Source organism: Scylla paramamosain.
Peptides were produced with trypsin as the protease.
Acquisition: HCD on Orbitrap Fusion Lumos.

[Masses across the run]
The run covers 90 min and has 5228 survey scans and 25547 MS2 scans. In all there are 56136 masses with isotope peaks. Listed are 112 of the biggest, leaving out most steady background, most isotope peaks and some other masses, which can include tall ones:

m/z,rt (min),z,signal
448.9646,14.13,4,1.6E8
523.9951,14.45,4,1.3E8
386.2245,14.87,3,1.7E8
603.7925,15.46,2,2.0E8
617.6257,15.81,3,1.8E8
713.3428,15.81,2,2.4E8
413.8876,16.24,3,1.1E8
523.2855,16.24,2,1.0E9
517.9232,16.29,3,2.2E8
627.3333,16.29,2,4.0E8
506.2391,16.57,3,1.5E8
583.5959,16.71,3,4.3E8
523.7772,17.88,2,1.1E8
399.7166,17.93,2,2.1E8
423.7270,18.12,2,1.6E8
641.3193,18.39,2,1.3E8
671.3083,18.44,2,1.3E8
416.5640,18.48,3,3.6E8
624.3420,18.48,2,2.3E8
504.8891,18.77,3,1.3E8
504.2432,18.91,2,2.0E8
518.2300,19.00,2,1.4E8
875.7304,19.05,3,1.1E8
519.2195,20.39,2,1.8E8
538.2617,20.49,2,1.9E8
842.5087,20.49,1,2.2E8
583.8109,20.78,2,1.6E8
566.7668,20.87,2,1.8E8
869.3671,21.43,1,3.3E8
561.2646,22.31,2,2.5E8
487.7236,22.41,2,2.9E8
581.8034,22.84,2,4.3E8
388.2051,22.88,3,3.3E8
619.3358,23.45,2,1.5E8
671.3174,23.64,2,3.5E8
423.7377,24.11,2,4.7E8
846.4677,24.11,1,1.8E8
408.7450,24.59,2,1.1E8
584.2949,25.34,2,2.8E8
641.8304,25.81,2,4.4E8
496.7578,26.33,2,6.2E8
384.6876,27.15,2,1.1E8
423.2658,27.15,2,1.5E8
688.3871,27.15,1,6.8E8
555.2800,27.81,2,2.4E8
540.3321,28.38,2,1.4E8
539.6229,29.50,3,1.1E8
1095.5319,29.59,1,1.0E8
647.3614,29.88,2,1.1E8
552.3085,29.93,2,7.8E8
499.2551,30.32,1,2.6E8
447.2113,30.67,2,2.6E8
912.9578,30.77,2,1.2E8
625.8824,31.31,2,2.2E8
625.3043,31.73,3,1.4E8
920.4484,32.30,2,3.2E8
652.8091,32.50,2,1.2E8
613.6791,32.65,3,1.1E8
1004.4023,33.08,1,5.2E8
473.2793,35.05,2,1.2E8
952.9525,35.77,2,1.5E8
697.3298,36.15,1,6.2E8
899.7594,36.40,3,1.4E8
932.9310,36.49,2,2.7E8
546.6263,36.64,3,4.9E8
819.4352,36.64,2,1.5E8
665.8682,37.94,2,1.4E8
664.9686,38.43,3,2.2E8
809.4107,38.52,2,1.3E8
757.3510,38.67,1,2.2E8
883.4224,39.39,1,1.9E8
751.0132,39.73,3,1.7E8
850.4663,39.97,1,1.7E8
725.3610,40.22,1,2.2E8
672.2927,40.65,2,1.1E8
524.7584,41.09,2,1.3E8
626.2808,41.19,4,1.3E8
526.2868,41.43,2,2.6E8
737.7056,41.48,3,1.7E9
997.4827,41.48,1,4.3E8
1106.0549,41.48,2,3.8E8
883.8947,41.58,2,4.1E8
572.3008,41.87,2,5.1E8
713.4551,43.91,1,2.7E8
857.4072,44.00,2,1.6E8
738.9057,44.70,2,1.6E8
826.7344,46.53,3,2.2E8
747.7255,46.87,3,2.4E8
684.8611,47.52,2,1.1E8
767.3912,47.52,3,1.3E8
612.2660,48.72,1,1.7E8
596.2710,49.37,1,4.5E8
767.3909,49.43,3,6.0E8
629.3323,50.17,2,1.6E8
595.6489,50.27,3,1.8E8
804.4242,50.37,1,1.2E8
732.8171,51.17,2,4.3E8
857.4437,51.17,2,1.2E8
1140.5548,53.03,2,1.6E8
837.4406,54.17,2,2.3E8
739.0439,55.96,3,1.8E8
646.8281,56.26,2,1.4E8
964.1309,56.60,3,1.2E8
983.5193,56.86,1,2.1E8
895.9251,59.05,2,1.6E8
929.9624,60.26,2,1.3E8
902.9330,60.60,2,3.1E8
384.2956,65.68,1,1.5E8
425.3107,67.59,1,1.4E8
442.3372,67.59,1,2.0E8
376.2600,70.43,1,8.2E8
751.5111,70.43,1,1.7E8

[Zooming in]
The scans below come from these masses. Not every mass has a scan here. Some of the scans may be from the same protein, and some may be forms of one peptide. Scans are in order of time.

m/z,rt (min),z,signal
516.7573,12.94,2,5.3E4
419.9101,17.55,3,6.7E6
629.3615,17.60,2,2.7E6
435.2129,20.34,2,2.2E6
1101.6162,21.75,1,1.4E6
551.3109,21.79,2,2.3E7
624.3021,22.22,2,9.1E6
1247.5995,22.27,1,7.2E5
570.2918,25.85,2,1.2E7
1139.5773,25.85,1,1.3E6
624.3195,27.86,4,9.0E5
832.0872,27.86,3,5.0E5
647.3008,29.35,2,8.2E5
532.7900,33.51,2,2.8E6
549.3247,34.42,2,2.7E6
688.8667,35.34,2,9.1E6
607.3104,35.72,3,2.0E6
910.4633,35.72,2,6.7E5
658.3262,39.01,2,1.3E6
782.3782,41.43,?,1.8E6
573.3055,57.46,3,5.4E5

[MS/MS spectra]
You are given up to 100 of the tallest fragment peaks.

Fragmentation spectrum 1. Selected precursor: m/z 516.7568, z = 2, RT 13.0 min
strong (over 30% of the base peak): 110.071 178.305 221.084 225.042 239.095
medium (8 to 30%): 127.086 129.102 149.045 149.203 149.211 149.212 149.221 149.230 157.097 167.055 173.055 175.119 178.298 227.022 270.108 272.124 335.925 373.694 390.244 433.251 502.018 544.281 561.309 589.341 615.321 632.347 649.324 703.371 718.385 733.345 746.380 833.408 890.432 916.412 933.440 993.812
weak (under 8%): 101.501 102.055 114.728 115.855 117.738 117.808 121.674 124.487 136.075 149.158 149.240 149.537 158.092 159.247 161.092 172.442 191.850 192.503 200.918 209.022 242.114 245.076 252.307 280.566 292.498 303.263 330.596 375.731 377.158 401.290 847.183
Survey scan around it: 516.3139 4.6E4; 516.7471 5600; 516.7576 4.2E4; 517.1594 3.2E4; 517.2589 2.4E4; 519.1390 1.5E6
Fragment ions: no assignments
ID: no reliable match

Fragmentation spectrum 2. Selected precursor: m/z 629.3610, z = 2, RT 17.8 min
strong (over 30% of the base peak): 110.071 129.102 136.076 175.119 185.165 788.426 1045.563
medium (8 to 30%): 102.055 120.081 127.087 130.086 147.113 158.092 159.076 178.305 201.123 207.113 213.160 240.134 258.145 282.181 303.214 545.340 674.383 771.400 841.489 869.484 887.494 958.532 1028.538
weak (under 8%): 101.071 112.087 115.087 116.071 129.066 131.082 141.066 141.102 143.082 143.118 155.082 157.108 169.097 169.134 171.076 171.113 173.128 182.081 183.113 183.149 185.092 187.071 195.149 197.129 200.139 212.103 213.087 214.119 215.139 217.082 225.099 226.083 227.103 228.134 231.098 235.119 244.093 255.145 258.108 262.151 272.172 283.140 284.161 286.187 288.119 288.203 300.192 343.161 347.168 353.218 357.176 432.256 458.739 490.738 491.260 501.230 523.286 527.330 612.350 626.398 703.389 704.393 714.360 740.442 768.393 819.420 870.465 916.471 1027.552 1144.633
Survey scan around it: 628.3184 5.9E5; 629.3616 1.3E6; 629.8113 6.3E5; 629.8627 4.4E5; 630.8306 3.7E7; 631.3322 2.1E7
Fragment ions:
* 175.119 = y1+
* 303.214 = y2+
* 432.256 = y3+
* 545.340 = y4+
* 674.383 = y5+
* 788.426 = y6+
* 887.494 = y7+
* 958.532 = y8+
* 1045.563 = y9+
* 523.286 = y9++
* 1144.633 = y10+
* 213.160 = b2+
* 300.192 = b3+
* 157.108 = y1-H2O+
* 158.092 = y1-NH3+
* 286.187 = y2-NH3+
* 527.330 = y4-H2O+
* 771.400 = y6-NH3+
* 869.484 = y7-H2O+
* 870.465 = y7-NH3+
* 1027.552 = y9-H2O+
* 1028.538 = y9-NH3+
* 195.149 = b2-H2O+
* 282.181 = b3-H2O+
* 353.218 = b4-H2O+
* 185.165 = a2+
* 131.082 = internal-SA-CO
* 141.066 = internal-SA-H2O
* 143.118 = internal-AV-CO
* 159.076 = internal-SA
* 171.113 = internal-AV
* 214.119 = internal-VN
* 226.083 = internal-NE-H2O
* 240.134 = internal-EK-H2O
* 244.093 = internal-NE
* 258.145 = internal-EK
* 343.161 = internal-VNE
* 357.176 = internal-NEI
* 102.055 = imm(E)
* 112.087 = imm(R-NH3)
ID: LVSAVNEIEKR
Reliability: 0.99

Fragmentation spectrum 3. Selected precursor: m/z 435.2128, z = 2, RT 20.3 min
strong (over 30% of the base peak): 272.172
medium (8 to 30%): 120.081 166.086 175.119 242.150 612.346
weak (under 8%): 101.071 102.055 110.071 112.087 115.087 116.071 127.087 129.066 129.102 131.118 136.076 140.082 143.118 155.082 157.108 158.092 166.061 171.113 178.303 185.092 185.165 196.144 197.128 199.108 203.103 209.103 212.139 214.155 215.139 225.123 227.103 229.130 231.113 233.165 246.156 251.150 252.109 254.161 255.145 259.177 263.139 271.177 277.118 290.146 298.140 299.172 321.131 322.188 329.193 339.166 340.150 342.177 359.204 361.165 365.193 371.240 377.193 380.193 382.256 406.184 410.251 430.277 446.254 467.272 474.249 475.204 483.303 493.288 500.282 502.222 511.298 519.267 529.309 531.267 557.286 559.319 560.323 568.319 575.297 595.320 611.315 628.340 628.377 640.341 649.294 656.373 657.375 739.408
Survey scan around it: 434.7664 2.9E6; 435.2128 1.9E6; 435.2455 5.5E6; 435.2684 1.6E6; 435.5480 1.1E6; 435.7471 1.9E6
Fragment ions: no assignments
ID: unidentified

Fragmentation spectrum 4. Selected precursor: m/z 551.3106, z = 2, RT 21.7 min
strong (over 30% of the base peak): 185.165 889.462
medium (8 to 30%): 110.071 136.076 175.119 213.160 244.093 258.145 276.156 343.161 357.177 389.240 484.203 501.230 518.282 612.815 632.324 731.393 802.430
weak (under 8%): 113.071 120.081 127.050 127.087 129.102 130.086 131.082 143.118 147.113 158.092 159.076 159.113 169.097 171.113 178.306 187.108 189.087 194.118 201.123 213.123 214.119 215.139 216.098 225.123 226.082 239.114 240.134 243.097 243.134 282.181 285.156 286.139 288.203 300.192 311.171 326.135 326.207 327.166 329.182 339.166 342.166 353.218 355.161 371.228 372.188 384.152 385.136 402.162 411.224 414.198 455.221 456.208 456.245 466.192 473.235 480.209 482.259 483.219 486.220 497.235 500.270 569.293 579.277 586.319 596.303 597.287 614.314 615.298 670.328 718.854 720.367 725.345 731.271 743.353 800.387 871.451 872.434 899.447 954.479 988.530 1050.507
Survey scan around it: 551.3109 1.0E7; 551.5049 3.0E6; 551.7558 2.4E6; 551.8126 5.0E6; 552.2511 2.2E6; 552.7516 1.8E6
Compared with scan 2, this peptide measures about 156.10 Da lighter. Shared peaks include that scan's b2+ and b3+. Moved by the same mass: that scan's y2+ to 147.113 (y1+ here), y3+ to 276.156 (y2+ here), y4+ to 389.240 (y3+ here), y5+ to 518.282 (y4+ here), y6+ to 632.324 (y5+ here).
Fragment ions:
* 147.113 = y1+
* 276.156 = y2+
* 389.240 = y3+
* 518.282 = y4+
* 632.324 = y5+
* 731.393 = y6+
* 802.430 = y7+
* 889.462 = y8+
* 988.530 = y9+
* 213.160 = b2+
* 300.192 = b3+
* 371.228 = b4+
* 129.102 = y1-H2O+
* 130.086 = y1-NH3+
* 258.145 = y2-H2O+
* 500.270 = y4-H2O+
* 614.314 = y5-H2O+
* 615.298 = y5-NH3+
* 871.451 = y8-H2O+
* 872.434 = y8-NH3+
* 282.181 = b3-H2O+
* 353.218 = b4-H2O+
* 185.165 = a2+
* 131.082 = internal-SA-CO
* 143.118 = internal-AV-CO
* 159.076 = internal-SA
* 159.113 = internal-VS-CO
* 169.097 = internal-VS-H2O
* 171.113 = internal-AV
* 187.108 = internal-VS
* 214.119 = internal-VN
* 215.139 = internal-EI-CO
* 216.098 = internal-NE-CO
* 225.123 = internal-EI-H2O
* 226.082 = internal-NE-H2O
* 243.134 = internal-EI
* 244.093 = internal-NE
* 285.156 = internal-AVN
* 339.166 = internal-NEI-H2O
* 343.161 = internal-VNE
* 357.177 = internal-NEI
* 372.188 = internal-SAVN
* 414.198 = internal-AVNE
* 456.245 = internal-VNEI
* 486.220 = internal-NEIE
ID: LVSAVNEIEK
Reliability: 0.99

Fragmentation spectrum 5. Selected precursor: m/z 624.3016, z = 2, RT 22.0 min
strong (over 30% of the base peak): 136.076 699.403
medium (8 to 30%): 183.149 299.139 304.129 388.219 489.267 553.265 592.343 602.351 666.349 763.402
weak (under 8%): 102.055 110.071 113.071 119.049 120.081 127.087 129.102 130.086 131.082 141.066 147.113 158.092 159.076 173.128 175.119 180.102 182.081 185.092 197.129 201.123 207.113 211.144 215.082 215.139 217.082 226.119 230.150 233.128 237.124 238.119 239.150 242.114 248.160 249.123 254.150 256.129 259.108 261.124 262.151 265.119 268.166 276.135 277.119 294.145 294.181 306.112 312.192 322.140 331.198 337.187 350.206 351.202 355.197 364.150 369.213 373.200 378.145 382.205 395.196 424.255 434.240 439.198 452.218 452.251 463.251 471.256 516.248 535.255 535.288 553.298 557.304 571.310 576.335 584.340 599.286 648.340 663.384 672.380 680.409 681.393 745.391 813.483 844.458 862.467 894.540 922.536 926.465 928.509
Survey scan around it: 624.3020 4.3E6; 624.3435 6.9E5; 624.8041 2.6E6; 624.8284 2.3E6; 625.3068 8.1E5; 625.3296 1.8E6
Fragment ions:
* 147.113 = y1+
* 248.160 = y2+
* 395.196 = y3+
* 452.218 = y4+
* 553.265 = y5+
* 666.349 = y6+
* 763.402 = y7+
* 382.205 = y7++
* 926.465 = y8+
* 159.076 = b2+
* 322.140 = b3+
* 129.102 = y1-H2O+
* 130.086 = y1-NH3+
* 230.150 = y2-H2O+
* 331.198 = y3-CH4SO+
* 388.219 = y4-CH4SO+
* 489.267 = y5-CH4SO+
* 535.255 = y5-H2O+
* 602.351 = y6-CH4SO+
* 648.340 = y6-H2O+
* 699.403 = y7-CH4SO+
* 745.391 = y7-H2O+
* 350.206 = y7-CH4SO++
* 373.200 = y7-H2O++
* 862.467 = y8-CH4SO+
* 141.066 = b2-H2O+
* 304.129 = b3-H2O+
* 131.082 = a2+
* 294.145 = a3+
* 183.149 = internal-PL-CO
* 197.129 = internal-LT-H2O
* 211.144 = internal-PL
* 215.139 = internal-LT
* 233.128 = internal-YP-CO
* 237.124 = internal-TY-CO
* 261.124 = internal-YP
* 265.119 = internal-TY
* 294.181 = internal-PLT-H2O
* 306.112 = internal-TGM[Oxidation]
* 312.192 = internal-PLT
* 369.213 = internal-PLTG
* 516.248 = internal-PLTGM[Oxidation]
* 136.076 = imm(Y)
ID: GTYYPLTGM[Oxidation]TK
Reliability: 0.99

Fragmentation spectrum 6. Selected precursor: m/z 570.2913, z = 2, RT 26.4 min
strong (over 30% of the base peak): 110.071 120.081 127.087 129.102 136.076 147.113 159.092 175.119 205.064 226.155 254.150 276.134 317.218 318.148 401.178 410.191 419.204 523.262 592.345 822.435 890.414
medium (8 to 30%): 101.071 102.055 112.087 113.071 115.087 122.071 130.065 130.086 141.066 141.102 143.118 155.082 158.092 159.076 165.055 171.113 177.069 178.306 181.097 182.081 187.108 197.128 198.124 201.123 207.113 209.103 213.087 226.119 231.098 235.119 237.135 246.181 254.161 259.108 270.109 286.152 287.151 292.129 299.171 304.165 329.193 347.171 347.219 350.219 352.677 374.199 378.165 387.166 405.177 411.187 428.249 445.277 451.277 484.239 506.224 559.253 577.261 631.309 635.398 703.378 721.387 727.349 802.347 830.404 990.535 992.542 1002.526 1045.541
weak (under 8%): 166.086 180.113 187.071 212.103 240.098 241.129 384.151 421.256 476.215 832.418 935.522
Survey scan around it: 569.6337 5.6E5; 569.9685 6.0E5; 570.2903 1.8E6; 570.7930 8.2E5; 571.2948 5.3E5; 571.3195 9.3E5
Fragment ions:
* 147.113 = y1+
* 246.181 = y2+
* 317.218 = y3+
* 445.277 = y4+
* 592.345 = y5+
* 721.387 = y6+
* 822.435 = y7+
* 935.522 = y8+
* 992.542 = y9+
* 205.064 = b2+
* 318.148 = b3+
* 129.102 = y1-H2O+
* 130.086 = y1-NH3+
* 428.249 = y4-NH3+
* 703.378 = y6-H2O+
* 141.066 = b2-CH4SO+
* 254.150 = b3-CH4SO+
* 484.239 = b5-CH4SO+
* 631.309 = b6-CH4SO+
* 830.404 = b8-CH4SO+
* 177.069 = a2+
* 299.171 = internal-QAV
* 347.171 = internal-FQA
* 378.165 = internal-TEF
* 387.166 = internal-EFQ-H2O
* 405.177 = internal-EFQ
* 476.215 = internal-EFQA
* 506.224 = internal-TEFQ
* 101.071 = imm(Q)
* 102.055 = imm(E)
* 120.081 = imm(F)
ID: M[Oxidation]GLTEFQAVK
Reliability: 0.99

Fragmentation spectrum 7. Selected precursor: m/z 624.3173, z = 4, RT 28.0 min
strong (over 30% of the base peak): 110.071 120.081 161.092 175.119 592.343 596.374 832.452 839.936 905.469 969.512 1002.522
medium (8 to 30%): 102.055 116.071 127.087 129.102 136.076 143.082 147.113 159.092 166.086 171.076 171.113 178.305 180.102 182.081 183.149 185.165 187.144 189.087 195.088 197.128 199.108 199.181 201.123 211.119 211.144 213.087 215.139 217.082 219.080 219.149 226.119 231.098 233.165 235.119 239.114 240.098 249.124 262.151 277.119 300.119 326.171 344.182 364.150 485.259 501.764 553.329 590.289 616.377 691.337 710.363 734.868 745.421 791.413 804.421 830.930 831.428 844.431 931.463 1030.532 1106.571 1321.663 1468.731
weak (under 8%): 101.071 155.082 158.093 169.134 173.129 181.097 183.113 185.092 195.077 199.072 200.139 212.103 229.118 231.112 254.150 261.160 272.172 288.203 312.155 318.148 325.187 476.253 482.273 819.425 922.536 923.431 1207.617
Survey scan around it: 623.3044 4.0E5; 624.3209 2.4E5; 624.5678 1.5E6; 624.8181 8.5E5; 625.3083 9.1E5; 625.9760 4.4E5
Fragment ions:
* 175.119 = y1+
* 616.377 = y5+
* 745.421 = y6+
* 832.452 = y7+
* 969.512 = y8+
* 485.259 = y8++
* 1106.571 = y9+
* 1207.617 = y10+
* 1321.663 = y11+
* 1468.731 = y12+
* 734.868 = y12++
* 791.413 = y13++
* 839.936 = y14++
* 189.087 = b2+
* 158.093 = y1-NH3+
* 476.253 = y8-H2O++
* 830.930 = y14-H2O++
* 831.428 = y14-NH3++
* 171.076 = b2-H2O+
* 300.119 = b3-H2O+
* 161.092 = a2+
* 364.150 = internal-SEF
* 710.363 = internal-PIFNTH
* 101.071 = imm(Q)
* 102.055 = imm(E)
* 110.071 = imm(H)
* 120.081 = imm(F)
ID: TSEFLTHPIFNTHHSETQLVR
Reliability: 0.99
Further peaks fit a co-eluting peptide: VFPTLTSSSGPR, 2+, precursor 624.83. Ions: y2+ 272.172, y6+ 590.289, y7+ 691.337, y8+ 804.421, y9+ 905.469, y10+ 1002.522

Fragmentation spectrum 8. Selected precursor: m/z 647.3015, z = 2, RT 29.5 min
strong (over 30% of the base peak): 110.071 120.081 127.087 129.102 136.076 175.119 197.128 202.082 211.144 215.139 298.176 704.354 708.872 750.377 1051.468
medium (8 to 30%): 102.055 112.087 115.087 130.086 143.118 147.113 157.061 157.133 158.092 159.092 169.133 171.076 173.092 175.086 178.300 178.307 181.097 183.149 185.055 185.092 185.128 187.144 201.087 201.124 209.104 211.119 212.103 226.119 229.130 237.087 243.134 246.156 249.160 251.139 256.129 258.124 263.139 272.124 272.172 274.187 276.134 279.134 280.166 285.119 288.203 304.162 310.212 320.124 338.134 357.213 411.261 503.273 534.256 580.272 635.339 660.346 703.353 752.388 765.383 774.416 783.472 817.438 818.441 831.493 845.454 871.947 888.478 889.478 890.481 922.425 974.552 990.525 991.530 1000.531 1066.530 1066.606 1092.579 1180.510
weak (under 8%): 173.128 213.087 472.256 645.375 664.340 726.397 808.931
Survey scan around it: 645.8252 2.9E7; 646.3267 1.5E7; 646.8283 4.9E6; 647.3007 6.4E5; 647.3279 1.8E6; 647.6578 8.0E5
Fragment ions:
* 175.119 = y1+
* 304.162 = y2+
* 580.272 = y4+
* 750.377 = y6+
* 922.425 = y8+
* 1051.468 = y9+
* 1180.510 = y10+
* 243.134 = b2+
* 158.092 = y1-NH3+
* 215.139 = a2+
* 102.055 = imm(E)
* 112.087 = imm(R-NH3)
* 120.081 = imm(F)
ID: IEEGDGLFEER
Reliability: 0.99

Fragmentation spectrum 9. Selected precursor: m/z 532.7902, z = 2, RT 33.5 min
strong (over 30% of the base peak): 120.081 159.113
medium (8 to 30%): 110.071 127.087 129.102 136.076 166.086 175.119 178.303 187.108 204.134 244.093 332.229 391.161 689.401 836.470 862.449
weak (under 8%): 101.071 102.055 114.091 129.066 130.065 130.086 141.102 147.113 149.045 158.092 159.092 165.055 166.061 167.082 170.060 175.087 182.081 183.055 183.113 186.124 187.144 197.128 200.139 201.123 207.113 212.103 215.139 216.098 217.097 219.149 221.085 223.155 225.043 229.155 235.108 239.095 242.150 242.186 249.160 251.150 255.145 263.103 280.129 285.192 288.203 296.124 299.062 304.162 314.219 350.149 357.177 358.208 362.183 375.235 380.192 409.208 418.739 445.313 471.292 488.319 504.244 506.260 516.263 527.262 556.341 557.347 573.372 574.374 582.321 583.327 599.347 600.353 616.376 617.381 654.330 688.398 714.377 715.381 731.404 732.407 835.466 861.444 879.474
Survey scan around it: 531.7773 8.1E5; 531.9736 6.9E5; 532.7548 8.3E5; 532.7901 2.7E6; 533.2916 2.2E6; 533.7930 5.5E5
Fragment ions:
* 147.113 = y1+
* 204.134 = y2+
* 375.235 = y3+
* 488.319 = y4+
* 616.376 = y5+
* 731.404 = y6+
* 187.108 = b2+
* 861.444 = b7+
* 129.102 = y1-H2O+
* 130.086 = y1-NH3+
* 186.124 = y2-H2O+
* 358.208 = y3-NH3+
* 471.292 = y4-NH3+
* 599.347 = y5-NH3+
* 714.377 = y6-NH3+
* 159.113 = a2+
* 357.177 = internal-DQL
* 391.161 = internal-FDQ
* 504.244 = internal-FDQL
* 101.071 = imm(Q)
* 120.081 = imm(F)
ID: SVFDQLK[Carbamyl]GK
Reliability: 0.60
Runners-up: [Carbamyl]-SVFDQLKGK - 0.10
Positional isomers that this scan does not fully resolve.

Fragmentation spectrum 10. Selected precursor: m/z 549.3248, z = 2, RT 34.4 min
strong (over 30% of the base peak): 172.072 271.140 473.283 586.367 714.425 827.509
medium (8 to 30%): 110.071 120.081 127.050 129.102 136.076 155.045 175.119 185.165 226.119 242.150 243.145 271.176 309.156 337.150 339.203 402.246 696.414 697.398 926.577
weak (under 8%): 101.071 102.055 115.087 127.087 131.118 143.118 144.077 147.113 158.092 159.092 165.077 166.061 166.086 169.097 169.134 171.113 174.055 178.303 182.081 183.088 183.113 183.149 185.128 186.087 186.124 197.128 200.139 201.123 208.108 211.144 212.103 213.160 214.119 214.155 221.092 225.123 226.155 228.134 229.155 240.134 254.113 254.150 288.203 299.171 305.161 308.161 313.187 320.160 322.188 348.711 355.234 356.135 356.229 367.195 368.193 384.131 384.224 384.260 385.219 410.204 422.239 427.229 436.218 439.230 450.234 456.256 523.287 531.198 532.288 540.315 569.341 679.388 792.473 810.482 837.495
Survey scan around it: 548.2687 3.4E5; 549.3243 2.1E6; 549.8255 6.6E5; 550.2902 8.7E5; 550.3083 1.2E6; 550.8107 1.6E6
Fragment ions:
* 175.119 = y1+
* 288.203 = y2+
* 402.246 = y3+
* 473.283 = y4+
* 586.367 = y5+
* 714.425 = y6+
* 827.509 = y7+
* 926.577 = y8+
* 172.072 = b2+
* 271.140 = b3+
* 384.224 = b4+
* 158.092 = y1-NH3+
* 271.176 = y2-NH3+
* 385.219 = y3-NH3+
* 456.256 = y4-NH3+
* 569.341 = y5-NH3+
* 697.398 = y6-NH3+
* 810.482 = y7-NH3+
* 155.045 = b2-NH3+
* 254.113 = b3-NH3+
* 367.195 = b4-NH3+
* 144.077 = a2+
* 243.145 = a3+
* 356.229 = a4+
* 540.315 = p-H2O++
* 185.128 = internal-IA
* 185.165 = internal-VL-CO
* 186.087 = internal-AN
* 186.124 = internal-NV-CO
* 200.139 = internal-NI-CO
* 213.160 = internal-VL
* 214.119 = internal-NV
* 214.155 = internal-LQ-CO
* 228.134 = internal-NI
* 242.150 = internal-LQ
* 299.171 = internal-IAN
* 313.187 = internal-QIA
* 355.234 = internal-LQI
* 427.229 = internal-QIAN
* 101.071 = imm(Q)
ID: GNVLQIANIR
Reliability: 0.99

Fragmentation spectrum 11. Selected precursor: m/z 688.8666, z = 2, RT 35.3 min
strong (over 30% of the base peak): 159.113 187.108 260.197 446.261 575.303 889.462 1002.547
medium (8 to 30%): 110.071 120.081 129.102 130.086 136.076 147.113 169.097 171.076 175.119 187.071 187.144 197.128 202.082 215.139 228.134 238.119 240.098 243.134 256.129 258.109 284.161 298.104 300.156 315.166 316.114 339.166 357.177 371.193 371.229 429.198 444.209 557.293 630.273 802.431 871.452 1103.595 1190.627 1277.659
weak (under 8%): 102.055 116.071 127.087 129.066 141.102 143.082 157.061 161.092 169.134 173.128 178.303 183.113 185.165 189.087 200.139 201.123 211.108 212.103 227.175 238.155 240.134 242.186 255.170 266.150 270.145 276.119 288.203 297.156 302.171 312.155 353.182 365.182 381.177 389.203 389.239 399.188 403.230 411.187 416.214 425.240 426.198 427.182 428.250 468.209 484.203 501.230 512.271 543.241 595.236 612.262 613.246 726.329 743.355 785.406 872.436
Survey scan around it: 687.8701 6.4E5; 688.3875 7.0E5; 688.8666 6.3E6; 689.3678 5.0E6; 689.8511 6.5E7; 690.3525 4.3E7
Fragment ions:
* 147.113 = y1+
* 260.197 = y2+
* 389.239 = y3+
* 446.261 = y4+
* 889.462 = y8+
* 1002.547 = y9+
* 1103.595 = y10+
* 1190.627 = y11+
* 1277.659 = y12+
* 187.108 = b2+
* 575.303 = b6+
* 802.431 = b8+
* 129.102 = y1-H2O+
* 130.086 = y1-NH3+
* 242.186 = y2-H2O+
* 371.229 = y3-H2O+
* 428.250 = y4-H2O+
* 871.452 = y8-H2O+
* 872.436 = y8-NH3+
* 169.097 = b2-H2O+
* 256.129 = b3-H2O+
* 357.177 = b4-H2O+
* 557.293 = b6-H2O+
* 785.406 = b8-NH3+
* 159.113 = a2+
* 161.092 = internal-ST-CO
* 171.076 = internal-ST-H2O
* 173.128 = internal-LS-CO
* 183.113 = internal-LS-H2O
* 187.071 = internal-EG
* 187.144 = internal-TL-CO
* 189.087 = internal-ST
* 197.128 = internal-TL-H2O
* 200.139 = internal-NL-CO
* 201.123 = internal-LS
* 202.082 = internal-SN
* 215.139 = internal-TL
* 228.134 = internal-NL
* 243.134 = internal-LE
* 258.109 = internal-SST-H2O
* 276.119 = internal-SST
* 284.161 = internal-STL-H2O
* 297.156 = internal-LSN-H2O
* 298.104 = internal-EGE-H2O
* 300.156 = internal-LEG
* 302.171 = internal-STL
* 315.166 = internal-LSN
* 316.114 = internal-EGE
* 389.203 = internal-SSTL
* 416.214 = internal-TLSN
* 429.198 = internal-LEGE
* 444.209 = internal-SNLE
* 102.055 = imm(E)
ID: VSSTLSNLEGELK
Reliability: 0.99

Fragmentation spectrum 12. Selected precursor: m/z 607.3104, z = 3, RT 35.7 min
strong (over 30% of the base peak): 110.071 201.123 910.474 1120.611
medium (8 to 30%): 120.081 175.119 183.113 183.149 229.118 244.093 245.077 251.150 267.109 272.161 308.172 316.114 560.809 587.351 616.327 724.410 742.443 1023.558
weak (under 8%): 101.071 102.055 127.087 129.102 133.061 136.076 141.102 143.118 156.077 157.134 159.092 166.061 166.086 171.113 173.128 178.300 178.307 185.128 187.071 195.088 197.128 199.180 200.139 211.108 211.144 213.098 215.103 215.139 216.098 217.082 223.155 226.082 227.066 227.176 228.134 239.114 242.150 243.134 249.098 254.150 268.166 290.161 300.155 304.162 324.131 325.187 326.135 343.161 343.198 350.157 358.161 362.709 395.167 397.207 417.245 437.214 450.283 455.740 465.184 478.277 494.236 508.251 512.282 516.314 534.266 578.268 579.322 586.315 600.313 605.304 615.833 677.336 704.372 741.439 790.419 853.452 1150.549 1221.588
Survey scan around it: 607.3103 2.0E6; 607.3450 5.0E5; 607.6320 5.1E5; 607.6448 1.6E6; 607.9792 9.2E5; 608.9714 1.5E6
Fragment ions:
* 175.119 = y1+
* 304.162 = y2+
* 417.245 = y3+
* 516.314 = y4+
* 587.351 = y5+
* 724.410 = y6+
* 362.709 = y6++
* 853.452 = y7+
* 910.474 = y8+
* 455.740 = y8++
* 1023.558 = y9+
* 512.282 = y9++
* 1120.611 = y10+
* 560.809 = y10++
* 229.118 = b2+
* 358.161 = b3+
* 615.833 = y11-H2O++
* 616.327 = y11-NH3++
* 211.108 = b2-H2O+
* 201.123 = a2+
* 143.118 = internal-LG-CO
* 171.113 = internal-LG
* 183.149 = internal-PL-CO
* 187.071 = internal-GE
* 211.144 = internal-PL
* 215.103 = internal-VD
* 215.139 = internal-LE-CO
* 216.098 = internal-DQ-CO
* 239.114 = internal-EH-CO
* 243.134 = internal-LE
* 244.093 = internal-DQ
* 249.098 = internal-EH-H2O
* 267.109 = internal-EH
* 268.166 = internal-PLG
* 300.155 = internal-LGE
* 308.172 = internal-HAV
* 324.131 = internal-GEH
* 343.161 = internal-VDQ
* 395.167 = internal-GEHA
* 397.207 = internal-PLGE
* 437.214 = internal-LGEH
* 534.266 = internal-PLGEH
* 605.304 = internal-PLGEHA
* 101.071 = imm(Q)
* 102.055 = imm(E)
* 110.071 = imm(H)
ID: DLEVDQPLGEHAVIER
Reliability: 0.99

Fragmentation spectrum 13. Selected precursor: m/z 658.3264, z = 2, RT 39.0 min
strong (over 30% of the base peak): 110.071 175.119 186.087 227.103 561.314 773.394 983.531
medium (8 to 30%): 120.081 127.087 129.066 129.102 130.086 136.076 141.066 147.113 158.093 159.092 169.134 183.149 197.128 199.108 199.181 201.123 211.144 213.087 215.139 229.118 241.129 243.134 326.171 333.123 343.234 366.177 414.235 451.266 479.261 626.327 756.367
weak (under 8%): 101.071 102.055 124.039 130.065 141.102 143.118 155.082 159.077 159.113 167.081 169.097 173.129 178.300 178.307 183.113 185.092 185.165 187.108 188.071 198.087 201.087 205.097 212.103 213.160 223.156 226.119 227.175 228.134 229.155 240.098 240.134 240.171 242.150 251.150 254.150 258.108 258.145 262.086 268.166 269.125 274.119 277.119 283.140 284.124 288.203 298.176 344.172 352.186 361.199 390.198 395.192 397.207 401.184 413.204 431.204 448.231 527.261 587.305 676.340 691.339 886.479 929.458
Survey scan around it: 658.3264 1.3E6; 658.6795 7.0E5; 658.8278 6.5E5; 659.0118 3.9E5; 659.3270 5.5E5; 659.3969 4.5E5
Fragment ions:
* 175.119 = y1+
* 361.199 = y2+
* 448.231 = y3+
* 561.314 = y4+
* 676.340 = y5+
* 773.394 = y6+
* 886.479 = y7+
* 983.531 = y8+
* 129.066 = b2+
* 186.087 = b3+
* 333.123 = b4+
* 344.172 = y2-NH3+
* 431.204 = y3-NH3+
* 756.367 = y6-NH3+
* 269.125 = b4-CH4SO+
* 366.177 = b5-CH4SO+
* 479.261 = b6-CH4SO+
* 691.339 = b8-CH4SO+
* 101.071 = a2+
* 158.093 = a3+
* 626.327 = p-CH4SO++
* 262.086 = internal-GGM[Oxidation]
* 326.171 = internal-IPD
* 413.204 = internal-PDIS
* 159.092 = imm(W)
ID: AGGM[Oxidation]PIPDISWR
Reliability: 0.99

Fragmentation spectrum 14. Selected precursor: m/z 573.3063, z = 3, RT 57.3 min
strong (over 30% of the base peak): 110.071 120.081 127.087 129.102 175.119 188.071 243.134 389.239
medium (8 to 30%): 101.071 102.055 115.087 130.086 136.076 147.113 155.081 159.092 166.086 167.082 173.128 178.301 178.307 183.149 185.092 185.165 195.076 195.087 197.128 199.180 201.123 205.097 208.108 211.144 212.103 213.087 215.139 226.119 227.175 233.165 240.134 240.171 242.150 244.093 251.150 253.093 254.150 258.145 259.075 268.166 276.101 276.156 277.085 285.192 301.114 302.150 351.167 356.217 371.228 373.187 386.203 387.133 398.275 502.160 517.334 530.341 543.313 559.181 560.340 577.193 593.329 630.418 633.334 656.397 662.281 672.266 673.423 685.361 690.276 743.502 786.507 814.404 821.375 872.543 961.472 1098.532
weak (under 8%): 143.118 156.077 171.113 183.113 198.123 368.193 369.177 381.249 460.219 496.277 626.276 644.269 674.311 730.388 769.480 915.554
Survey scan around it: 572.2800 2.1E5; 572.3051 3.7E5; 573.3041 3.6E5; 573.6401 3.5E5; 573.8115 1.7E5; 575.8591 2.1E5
Fragment ions:
* 147.113 = y1+
* 276.156 = y2+
* 389.239 = y3+
* 560.340 = y4+
* 673.423 = y5+
* 786.507 = y6+
* 915.554 = y7+
* 277.085 = b2+
* 577.193 = b5+
* 690.276 = b6+
* 129.102 = y1-H2O+
* 130.086 = y1-NH3+
* 258.145 = y2-H2O+
* 371.228 = y3-H2O+
* 543.313 = y4-NH3+
* 656.397 = y5-NH3+
* 769.480 = y6-NH3+
* 213.087 = b2-CH4SO+
* 259.075 = b2-H2O+
* 387.133 = b3-H2O+
* 502.160 = b4-H2O+
* 559.181 = b5-H2O+
* 626.276 = b6-CH4SO+
* 672.266 = b6-H2O+
* 102.055 = a1+
* 662.281 = a6+
* 301.114 = internal-QDG
* 356.217 = internal-ILE
* 398.275 = internal-LIK[Carbamyl]
* 101.071 = imm(Q)
ID: EM[Oxidation]QDGILELIK[Carbamyl]IEK
Reliability: 0.90

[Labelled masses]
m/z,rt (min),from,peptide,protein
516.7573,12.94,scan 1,unlabelled,-
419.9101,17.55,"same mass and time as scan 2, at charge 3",LVSAVNEIEKR,Arginine kinase Scy p 2.0101 (H6VGI3)
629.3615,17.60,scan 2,LVSAVNEIEKR,Arginine kinase Scy p 2.0101 (H6VGI3)
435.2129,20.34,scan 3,unlabelled,-
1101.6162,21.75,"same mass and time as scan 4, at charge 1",LVSAVNEIEK,Arginine kinase Scy p 2.0101 (H6VGI3)
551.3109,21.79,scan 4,LVSAVNEIEK,Arginine kinase Scy p 2.0101 (H6VGI3)
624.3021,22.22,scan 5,GTYYPLTGM[Oxidation]TK,Arginine kinase Scy p 2.0101 (H6VGI3)
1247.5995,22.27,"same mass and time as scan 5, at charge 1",GTYYPLTGM[Oxidation]TK,Arginine kinase Scy p 2.0101 (H6VGI3)
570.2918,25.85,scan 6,M[Oxidation]GLTEFQAVK,Arginine kinase Scy p 2.0101 (H6VGI3)
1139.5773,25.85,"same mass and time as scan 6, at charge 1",M[Oxidation]GLTEFQAVK,Arginine kinase Scy p 2.0101 (H6VGI3)
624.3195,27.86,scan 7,TSEFLTHPIFNTHHSETQLVR,Glycine cleavage system P protein (A0AAW0SP57)
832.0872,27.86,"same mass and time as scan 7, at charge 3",TSEFLTHPIFNTHHSETQLVR,Glycine cleavage system P protein (A0AAW0SP57)
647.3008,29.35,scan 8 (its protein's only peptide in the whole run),IEEGDGLFEER,SLC41A/MgtE integral membrane domain-containing protein (A0AAW0SNJ1) (rests on one peptide)
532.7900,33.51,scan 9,SVFDQLK[Carbamyl]GK (uncertain),"Arginine kinase Scy p 2.0101 (H6VGI3), if the peptide is right"
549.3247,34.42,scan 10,GNVLQIANIR,Ig-like domain-containing protein (A0AAW0TXX7)
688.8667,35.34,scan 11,VSSTLSNLEGELK,Arginine kinase Scy p 2.0101 (H6VGI3)
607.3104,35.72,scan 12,DLEVDQPLGEHAVIER,Glycine cleavage system P protein (A0AAW0SP57)
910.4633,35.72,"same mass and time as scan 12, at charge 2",DLEVDQPLGEHAVIER,Glycine cleavage system P protein (A0AAW0SP57)
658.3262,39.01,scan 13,AGGM[Oxidation]PIPDISWR,Ig-like domain-containing protein (A0AAW0TXX7)
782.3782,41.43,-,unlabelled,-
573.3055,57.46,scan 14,EM[Oxidation]QDGILELIK[Carbamyl]IEK,Arginine kinase Scy p 2.0101 (H6VGI3)

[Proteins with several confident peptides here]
- Scans 2, 4, 5, 6, 11 and 14: 6 peptides of Arginine kinase Scy p 2.0101 (H6VGI3). These scans cover residues 152-175, 246-256 and 331-354 of its 357 residues. Scan 9 may belong here too.
- Scans 7 and 12: 2 peptides of Glycine cleavage system P protein (O3P69_009877, A0AAW0SP57). These scans cover residues 91-106 and 515-535 of its 1015 residues.
- Scans 10 and 13: 2 peptides of Ig-like domain-containing protein (O3P69_017703, A0AAW0TXX7). These scans cover residues 152-163 and 179-188 of its 358 residues.